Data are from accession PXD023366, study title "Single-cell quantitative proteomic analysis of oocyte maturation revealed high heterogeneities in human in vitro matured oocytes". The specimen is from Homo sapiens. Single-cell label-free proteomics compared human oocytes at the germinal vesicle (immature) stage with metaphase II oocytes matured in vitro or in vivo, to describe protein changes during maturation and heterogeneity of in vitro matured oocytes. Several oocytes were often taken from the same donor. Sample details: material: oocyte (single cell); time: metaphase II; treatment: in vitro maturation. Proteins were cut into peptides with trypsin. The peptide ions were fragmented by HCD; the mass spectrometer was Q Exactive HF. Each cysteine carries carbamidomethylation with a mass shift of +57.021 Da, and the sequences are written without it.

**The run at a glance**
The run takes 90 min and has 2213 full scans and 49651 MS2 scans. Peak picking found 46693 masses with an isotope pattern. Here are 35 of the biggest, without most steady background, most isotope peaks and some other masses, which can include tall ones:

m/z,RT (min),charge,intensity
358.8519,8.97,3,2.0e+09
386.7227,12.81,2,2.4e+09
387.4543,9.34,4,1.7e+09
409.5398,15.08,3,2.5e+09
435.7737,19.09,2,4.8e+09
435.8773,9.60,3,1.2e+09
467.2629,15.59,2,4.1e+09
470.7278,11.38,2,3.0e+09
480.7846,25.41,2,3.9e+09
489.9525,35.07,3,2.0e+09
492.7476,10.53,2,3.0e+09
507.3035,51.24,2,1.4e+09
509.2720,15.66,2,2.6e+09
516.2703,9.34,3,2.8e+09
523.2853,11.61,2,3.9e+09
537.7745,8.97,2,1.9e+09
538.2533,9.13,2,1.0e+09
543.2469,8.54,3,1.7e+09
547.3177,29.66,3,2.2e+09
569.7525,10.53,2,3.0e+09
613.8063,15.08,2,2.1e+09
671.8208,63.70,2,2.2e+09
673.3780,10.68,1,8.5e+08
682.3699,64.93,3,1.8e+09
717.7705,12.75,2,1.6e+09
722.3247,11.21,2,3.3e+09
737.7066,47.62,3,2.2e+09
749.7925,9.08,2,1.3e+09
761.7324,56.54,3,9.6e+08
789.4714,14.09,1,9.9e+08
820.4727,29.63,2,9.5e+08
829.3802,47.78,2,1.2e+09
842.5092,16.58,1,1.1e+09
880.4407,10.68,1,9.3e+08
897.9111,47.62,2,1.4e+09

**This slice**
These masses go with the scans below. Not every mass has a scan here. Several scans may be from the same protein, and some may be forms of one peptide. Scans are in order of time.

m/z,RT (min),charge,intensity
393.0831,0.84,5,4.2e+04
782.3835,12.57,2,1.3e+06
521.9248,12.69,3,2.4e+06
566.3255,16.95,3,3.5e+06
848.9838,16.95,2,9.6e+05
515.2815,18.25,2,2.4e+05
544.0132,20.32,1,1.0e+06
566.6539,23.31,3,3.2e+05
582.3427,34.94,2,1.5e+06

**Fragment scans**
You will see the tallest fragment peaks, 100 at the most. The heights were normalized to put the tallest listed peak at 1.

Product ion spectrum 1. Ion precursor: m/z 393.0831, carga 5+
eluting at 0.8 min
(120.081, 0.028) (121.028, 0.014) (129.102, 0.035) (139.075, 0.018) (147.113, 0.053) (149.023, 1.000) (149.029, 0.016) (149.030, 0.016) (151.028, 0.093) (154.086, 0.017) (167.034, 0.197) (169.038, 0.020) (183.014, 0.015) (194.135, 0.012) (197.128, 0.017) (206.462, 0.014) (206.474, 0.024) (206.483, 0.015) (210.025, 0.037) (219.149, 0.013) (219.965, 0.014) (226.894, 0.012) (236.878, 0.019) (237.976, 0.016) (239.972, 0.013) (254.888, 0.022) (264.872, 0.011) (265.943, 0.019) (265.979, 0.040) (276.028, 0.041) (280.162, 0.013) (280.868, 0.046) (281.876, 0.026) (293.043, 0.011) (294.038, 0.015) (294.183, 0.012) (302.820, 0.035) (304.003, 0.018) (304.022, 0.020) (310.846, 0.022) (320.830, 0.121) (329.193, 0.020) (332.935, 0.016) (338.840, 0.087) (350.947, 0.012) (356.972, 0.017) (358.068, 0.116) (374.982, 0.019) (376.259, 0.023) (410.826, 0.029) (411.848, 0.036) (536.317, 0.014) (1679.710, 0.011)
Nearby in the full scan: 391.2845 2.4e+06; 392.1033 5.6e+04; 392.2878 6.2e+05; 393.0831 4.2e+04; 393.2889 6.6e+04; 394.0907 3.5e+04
Ions assigned: nothing assigned
Shortlist: unassigned

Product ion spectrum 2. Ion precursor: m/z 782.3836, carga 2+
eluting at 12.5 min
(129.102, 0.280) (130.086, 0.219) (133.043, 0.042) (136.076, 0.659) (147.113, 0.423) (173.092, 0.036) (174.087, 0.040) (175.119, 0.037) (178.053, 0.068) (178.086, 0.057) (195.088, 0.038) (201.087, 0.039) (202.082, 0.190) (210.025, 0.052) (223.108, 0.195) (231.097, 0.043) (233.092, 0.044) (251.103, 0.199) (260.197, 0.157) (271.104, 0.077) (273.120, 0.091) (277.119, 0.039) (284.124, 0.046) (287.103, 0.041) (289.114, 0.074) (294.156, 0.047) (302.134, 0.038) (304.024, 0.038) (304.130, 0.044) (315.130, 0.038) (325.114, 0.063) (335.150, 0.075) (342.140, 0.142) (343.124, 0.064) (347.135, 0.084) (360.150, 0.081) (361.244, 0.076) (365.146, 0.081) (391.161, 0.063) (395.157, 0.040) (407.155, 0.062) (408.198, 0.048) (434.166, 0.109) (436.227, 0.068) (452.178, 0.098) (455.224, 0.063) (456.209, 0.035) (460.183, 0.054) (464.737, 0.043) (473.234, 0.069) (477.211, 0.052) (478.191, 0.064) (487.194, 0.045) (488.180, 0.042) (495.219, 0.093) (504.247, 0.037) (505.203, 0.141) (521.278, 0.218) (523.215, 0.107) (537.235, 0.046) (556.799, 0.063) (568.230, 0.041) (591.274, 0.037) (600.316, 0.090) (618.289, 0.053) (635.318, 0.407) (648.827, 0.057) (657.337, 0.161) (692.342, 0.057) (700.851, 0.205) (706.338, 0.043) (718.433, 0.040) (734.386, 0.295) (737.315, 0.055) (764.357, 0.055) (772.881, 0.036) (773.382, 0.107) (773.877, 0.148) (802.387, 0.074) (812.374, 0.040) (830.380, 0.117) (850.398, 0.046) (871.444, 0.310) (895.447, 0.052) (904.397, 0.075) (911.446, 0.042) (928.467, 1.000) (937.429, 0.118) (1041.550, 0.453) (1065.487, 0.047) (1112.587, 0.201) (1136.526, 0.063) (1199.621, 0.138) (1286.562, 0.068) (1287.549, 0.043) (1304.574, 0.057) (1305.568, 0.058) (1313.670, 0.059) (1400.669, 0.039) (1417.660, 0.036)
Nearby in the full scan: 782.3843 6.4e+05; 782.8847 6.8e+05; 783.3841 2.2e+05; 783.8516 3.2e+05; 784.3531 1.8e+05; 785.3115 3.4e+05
Ions assigned: 147.113 [y1]; 260.197 [y2]; 361.244 [y3]; 521.278 [y4]; 635.318 [y5]; 734.386 [y6]; 871.444 [y7]; 436.227 [y7^2]; 928.467 [y8]; 464.737 [y8^2]; 1041.550 [y9]; 1112.587 [y10]; 556.799 [y10^2]; 1199.621 [y11]; 600.316 [y11^2]; 1313.670 [y12]; 657.337 [y12^2]; 700.851 [y13^2]; 251.103 [b2]; 365.146 [b3]; 452.178 [b4]; 523.215 [b5]; 830.380 [b8]; 1304.574 [b12]; 1417.660 [b13]; 129.102 [y1-H2O]; 130.086 [y1-NH3]; 504.247 [y4-NH3]; 648.827 [y12-NH3^2]; 692.342 [y13-NH3^2]; 233.092 [b2-H2O]; 347.135 [b3-H2O]; 434.166 [b4-H2O]; 505.203 [b5-H2O]; 618.289 [b6-H2O]; 812.374 [b8-H2O]; 911.446 [b9-H2O]; 1286.562 [b12-H2O]; 1287.549 [b12-NH3]; 223.108 [a2]; 495.219 [a5]; 802.387 [a8]; 773.382 [parent-H2O^2]; 773.877 [parent-NH3^2]; 174.087 [internal-SN-CO]; 195.088 [internal-GH]; 202.082 [internal-SN]; 271.104 [internal-SNS-H2O]; 273.120 [internal-NSA]; 289.114 [internal-SNS]; 294.156 [internal-GHV]; 360.150 [internal-SNSA]; 408.198 [internal-GHVN]; 133.043 [imm(C(cam))]; 136.076 [imm(Y)]; 1305.568 [b12 iso1]
Shortlist:
* YSNSALGHVNCTIK, probability 99%

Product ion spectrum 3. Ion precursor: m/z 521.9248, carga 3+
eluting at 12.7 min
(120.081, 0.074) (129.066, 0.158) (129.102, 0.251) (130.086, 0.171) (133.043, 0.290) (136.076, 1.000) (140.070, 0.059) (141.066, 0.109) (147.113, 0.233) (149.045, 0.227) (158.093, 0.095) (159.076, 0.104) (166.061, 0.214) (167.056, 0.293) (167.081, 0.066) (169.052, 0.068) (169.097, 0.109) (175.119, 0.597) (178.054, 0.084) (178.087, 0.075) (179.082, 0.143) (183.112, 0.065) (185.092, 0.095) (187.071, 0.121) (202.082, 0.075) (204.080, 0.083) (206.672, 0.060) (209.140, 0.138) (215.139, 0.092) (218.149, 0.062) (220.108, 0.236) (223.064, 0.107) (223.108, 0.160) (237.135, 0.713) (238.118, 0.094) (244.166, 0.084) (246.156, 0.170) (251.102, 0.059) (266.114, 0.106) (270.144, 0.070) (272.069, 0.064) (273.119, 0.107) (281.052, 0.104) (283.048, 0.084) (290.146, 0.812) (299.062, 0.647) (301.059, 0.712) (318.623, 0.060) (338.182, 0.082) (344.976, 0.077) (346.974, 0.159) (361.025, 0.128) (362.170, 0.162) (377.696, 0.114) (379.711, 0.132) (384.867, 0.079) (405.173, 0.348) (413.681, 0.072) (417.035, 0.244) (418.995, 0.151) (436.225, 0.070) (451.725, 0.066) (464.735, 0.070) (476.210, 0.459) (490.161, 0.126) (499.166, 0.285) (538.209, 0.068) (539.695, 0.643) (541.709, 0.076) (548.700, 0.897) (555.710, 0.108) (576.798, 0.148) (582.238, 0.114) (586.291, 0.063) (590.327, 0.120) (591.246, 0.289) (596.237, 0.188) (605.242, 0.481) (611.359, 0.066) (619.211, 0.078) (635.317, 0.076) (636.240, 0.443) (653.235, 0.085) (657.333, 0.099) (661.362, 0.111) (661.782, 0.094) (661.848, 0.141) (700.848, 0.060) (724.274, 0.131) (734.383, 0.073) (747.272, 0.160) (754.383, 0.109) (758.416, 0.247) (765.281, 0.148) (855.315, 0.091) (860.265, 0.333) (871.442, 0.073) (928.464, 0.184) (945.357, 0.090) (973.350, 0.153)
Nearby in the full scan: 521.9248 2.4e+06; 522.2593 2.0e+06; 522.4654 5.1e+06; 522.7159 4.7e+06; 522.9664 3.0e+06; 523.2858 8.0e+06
Same neutral mass as scan 2, at another charge and at about the same time. The peaks in common include scan 2's y5, y6, y7, y7^2, y8, y8^2, y12^2 and y13^2.
Ions assigned: 147.113 [y1]; 635.317 [y5]; 734.383 [y6]; 871.442 [y7]; 436.225 [y7^2]; 928.464 [y8]; 464.735 [y8^2]; 657.333 [y12^2]; 700.848 [y13^2]; 251.102 [b2]; 129.102 [y1-H2O]; 130.086 [y1-NH3]; 223.108 [a2]; 133.043 [imm(C(cam))]; 136.076 [imm(Y)]
Shortlist:
* YSNSALGHVNCTIK, probability 90%
Apparently also in the isolation window: VHTECCHGDLLECADDR/4 at m/z 522.47, with 175.119 [y1]; 237.135 [b2]; 290.146 [y2]; 338.182 [b3]; 405.173 [y3]; 476.210 [y4]; 636.240 [y5]; 765.281 [y6]

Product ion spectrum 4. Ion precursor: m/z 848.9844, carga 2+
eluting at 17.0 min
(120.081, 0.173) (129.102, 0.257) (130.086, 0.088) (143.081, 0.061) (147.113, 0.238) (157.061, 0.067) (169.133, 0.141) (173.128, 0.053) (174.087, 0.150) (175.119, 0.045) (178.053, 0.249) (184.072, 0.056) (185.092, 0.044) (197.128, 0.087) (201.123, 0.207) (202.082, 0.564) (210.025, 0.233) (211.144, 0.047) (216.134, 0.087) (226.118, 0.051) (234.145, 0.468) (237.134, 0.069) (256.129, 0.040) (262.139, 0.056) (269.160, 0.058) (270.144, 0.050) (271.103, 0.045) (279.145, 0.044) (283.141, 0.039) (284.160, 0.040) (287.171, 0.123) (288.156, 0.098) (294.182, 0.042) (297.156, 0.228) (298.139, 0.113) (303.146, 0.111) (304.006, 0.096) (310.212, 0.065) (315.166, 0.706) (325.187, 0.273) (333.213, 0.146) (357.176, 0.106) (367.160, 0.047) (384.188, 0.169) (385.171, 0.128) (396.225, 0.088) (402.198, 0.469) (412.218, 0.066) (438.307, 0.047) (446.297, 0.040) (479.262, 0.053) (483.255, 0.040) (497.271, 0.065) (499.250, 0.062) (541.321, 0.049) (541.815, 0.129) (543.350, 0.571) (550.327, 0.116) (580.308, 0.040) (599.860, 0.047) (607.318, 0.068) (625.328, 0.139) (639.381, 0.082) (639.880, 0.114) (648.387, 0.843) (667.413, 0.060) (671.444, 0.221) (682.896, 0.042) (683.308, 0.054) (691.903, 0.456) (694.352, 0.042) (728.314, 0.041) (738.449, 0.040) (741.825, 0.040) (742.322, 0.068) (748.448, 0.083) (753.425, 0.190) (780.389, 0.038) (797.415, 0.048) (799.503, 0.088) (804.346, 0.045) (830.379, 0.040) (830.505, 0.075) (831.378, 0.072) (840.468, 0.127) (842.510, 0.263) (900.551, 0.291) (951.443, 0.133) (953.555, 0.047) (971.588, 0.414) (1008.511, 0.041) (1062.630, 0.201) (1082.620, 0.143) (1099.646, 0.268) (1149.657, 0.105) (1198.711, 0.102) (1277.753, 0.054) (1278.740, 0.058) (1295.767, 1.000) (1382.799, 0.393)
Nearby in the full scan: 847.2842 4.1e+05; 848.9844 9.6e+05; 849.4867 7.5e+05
Ions assigned: 147.113 [y1]; 234.145 [y2]; 333.213 [y3]; 446.297 [y4]; 543.350 [y5]; 671.444 [y6]; 799.503 [y7]; 900.551 [y8]; 971.588 [y9]; 1099.646 [y10]; 550.327 [y10^2]; 1198.711 [y11]; 599.860 [y11^2]; 1295.767 [y12]; 648.387 [y12^2]; 1382.799 [y13]; 691.903 [y13^2]; 748.448 [y14^2]; 202.082 [b2]; 315.166 [b3]; 402.198 [b4]; 499.250 [b5]; 797.415 [b8]; 129.102 [y1-H2O]; 130.086 [y1-NH3]; 216.134 [y2-H2O]; 1082.620 [y10-NH3]; 541.321 [y10-H2O^2]; 541.815 [y10-NH3^2]; 1277.753 [y12-H2O]; 1278.740 [y12-NH3]; 639.381 [y12-H2O^2]; 639.880 [y12-NH3^2]; 682.896 [y13-H2O^2]; 184.072 [b2-H2O]; 297.156 [b3-H2O]; 298.139 [b3-NH3]; 384.188 [b4-H2O]; 385.171 [b4-NH3]; 580.308 [b6-H2O]; 780.389 [b8-NH3]; 1008.511 [b10-H2O]; 174.087 [a2]; 287.171 [a3]; 840.468 [parent-NH3^2]; 169.133 [internal-PV-CO]; 173.128 [internal-SL-CO]; 185.092 [internal-SP]; 197.128 [internal-PV]; 201.123 [internal-SL]; 211.144 [internal-PL]; 270.144 [internal-SLS-H2O]; 284.160 [internal-SPV]; 288.156 [internal-SLS]; 310.212 [internal-PLV]; 325.187 [internal-PVQ]; 396.225 [internal-PVQA]; 412.218 [internal-SPVQ]; 438.307 [internal-KPLV]; 497.271 [internal-PVQAT]; 625.328 [internal-PVQATQ]
Shortlist:
* NSLSPVQATQKPLVSK, probability 99%

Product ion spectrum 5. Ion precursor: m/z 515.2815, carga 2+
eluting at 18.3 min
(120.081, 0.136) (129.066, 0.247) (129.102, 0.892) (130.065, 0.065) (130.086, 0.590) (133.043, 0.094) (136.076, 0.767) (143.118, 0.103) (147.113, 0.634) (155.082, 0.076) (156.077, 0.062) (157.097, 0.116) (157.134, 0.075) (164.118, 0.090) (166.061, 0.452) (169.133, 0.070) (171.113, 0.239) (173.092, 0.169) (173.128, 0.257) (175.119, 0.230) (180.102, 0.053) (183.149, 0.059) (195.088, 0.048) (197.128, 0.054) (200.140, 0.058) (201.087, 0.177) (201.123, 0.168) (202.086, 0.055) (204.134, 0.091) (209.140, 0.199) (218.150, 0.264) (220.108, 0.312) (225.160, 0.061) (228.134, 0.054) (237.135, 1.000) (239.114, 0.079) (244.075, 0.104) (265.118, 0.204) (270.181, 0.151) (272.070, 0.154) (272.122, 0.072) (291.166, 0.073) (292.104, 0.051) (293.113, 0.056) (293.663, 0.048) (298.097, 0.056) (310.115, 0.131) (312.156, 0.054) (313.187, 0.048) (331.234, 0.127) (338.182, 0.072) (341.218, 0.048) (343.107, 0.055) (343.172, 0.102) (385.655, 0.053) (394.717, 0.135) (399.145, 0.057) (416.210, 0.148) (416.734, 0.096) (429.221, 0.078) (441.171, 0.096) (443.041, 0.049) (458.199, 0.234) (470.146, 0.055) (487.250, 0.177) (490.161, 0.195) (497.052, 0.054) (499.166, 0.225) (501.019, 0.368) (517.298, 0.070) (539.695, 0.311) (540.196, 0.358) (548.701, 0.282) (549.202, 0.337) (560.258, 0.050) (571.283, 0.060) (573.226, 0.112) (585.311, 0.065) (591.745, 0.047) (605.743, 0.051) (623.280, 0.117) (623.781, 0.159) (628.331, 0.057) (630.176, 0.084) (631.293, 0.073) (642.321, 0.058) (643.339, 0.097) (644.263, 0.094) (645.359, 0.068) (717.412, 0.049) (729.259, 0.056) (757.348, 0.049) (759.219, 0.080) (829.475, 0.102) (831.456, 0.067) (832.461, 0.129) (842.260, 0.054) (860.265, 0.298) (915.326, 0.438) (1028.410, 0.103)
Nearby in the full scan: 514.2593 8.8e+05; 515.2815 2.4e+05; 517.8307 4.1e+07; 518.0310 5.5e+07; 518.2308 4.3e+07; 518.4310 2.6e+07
Ions assigned: 147.113 [y1]; 204.134 [y2]; 517.298 [y5]; 645.359 [y6]; 829.475 [y8]; 201.087 [b2]; 272.122 [b3]; 129.102 [y1-H2O]; 130.086 [y1-NH3]; 628.331 [y6-NH3]; 173.092 [a2]
Shortlist:
* AEALQEALGK, probability 90%

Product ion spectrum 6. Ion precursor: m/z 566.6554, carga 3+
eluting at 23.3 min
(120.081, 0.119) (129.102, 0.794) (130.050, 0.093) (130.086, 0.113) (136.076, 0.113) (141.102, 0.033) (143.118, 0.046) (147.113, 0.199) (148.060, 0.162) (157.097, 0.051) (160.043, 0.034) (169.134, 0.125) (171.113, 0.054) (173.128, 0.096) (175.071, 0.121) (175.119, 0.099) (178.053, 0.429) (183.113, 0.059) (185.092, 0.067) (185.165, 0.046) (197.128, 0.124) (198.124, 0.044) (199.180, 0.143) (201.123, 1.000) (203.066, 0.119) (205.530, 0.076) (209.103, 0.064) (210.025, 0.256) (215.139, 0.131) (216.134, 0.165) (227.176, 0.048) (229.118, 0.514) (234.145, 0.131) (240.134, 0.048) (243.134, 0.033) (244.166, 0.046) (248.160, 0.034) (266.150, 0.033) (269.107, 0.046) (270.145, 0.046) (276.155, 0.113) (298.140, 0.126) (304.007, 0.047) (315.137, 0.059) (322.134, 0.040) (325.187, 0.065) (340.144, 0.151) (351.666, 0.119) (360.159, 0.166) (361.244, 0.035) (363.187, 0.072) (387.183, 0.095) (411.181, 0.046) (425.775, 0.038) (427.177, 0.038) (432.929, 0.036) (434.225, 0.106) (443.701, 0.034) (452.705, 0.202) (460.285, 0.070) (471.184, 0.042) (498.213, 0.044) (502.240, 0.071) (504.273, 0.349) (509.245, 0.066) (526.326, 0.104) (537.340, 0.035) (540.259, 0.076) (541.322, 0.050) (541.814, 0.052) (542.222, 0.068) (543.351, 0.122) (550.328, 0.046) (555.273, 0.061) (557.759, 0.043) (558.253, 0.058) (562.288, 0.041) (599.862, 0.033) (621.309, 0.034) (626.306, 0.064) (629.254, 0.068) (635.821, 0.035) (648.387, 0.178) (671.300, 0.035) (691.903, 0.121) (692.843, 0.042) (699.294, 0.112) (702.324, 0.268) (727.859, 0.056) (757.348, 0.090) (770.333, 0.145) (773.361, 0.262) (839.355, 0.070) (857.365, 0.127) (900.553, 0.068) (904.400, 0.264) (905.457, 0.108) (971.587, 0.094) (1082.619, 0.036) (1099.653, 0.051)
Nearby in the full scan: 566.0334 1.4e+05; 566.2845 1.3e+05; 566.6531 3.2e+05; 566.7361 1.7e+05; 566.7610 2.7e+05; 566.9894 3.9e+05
Relative to scan 4, this peptide measures about 0.99 Da heavier. Recurring here: scan 4's y5, y8, y9, y10, y10^2, y11^2, y12^2 and y13^2. Moved by the same mass: scan 4's b2 to 203.066.
Ions assigned: 147.113 [y1]; 234.145 [y2]; 543.351 [y5]; 900.553 [y8]; 971.587 [y9]; 1099.653 [y10]; 550.328 [y10^2]; 599.862 [y11^2]; 648.387 [y12^2]; 691.903 [y13^2]; 203.066 [b2]; 129.102 [y1-H2O]; 130.086 [y1-NH3]; 216.134 [y2-H2O]; 215.139 [y4-NH3^2]; 526.326 [y5-NH3]; 1082.619 [y10-NH3]; 541.322 [y10-H2O^2]; 541.814 [y10-NH3^2]; 298.140 [b3-H2O]; 175.071 [a2]
Shortlist:
* N[Deamidated]SLSPVQATQKPLVSK, probability 98%

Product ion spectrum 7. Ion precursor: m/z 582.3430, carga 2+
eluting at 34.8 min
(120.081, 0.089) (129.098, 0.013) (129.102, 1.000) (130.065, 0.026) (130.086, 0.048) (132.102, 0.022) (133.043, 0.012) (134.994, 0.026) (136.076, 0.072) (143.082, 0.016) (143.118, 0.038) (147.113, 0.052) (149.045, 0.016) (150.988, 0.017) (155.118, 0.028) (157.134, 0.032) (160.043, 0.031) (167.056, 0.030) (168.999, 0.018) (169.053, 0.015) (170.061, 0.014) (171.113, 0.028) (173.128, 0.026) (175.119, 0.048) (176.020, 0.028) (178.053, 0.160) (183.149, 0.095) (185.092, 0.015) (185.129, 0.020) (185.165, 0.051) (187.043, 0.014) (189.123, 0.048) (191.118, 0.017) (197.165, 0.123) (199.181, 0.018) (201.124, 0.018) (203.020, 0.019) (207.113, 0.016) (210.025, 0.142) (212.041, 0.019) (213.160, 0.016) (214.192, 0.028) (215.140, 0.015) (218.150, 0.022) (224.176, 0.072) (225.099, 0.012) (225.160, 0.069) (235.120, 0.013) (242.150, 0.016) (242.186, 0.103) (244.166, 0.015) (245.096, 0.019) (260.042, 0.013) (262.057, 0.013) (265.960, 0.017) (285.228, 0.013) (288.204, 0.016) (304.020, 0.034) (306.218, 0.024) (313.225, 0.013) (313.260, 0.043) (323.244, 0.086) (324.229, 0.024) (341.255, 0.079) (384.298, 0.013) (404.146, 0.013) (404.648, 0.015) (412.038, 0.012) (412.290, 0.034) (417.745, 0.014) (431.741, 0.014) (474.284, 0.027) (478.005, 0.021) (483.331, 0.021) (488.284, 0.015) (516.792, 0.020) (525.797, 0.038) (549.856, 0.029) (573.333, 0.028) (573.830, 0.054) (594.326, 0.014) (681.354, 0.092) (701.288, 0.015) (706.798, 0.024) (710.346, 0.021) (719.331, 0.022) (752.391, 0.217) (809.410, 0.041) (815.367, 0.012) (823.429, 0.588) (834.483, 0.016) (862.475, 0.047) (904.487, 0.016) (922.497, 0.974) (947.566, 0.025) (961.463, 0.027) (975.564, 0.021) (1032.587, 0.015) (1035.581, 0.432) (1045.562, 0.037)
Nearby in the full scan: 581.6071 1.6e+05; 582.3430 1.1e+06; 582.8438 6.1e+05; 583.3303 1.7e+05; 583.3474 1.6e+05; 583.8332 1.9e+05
Ions assigned: 175.119 [y1]; 288.204 [y2]; 823.429 [y6]; 922.497 [y7]; 1035.581 [y8]; 242.186 [b2]; 341.255 [b3]; 904.487 [y7-H2O]; 224.176 [b2-H2O]; 225.160 [b2-NH3]; 323.244 [b3-H2O]; 324.229 [b3-NH3]; 214.192 [a2]; 313.260 [a3]; 573.333 [parent-H2O^2]; 573.830 [parent-NH3^2]; 185.165 [internal-LV-CO]; 213.160 [internal-LV]; 136.076 [imm(Y)]
Shortlist:
* KLVYEKDLR, probability 70%

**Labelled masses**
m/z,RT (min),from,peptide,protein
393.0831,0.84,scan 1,unassigned,-
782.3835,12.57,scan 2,YSNSALGHVNCTIK,RTN4
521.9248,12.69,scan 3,YSNSALGHVNCTIK,RTN4
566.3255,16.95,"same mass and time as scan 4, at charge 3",NSLSPVQATQKPLVSK,LAD1
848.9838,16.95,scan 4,NSLSPVQATQKPLVSK,LAD1
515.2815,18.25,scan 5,AEALQEALGK,CEP250
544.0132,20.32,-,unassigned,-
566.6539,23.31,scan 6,N[Deamidated]SLSPVQATQKPLVSK,LAD1
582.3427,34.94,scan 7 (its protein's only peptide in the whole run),KLVYEKDLR (uncertain),"ABCA12, if the peptide is right (rests on one peptide)"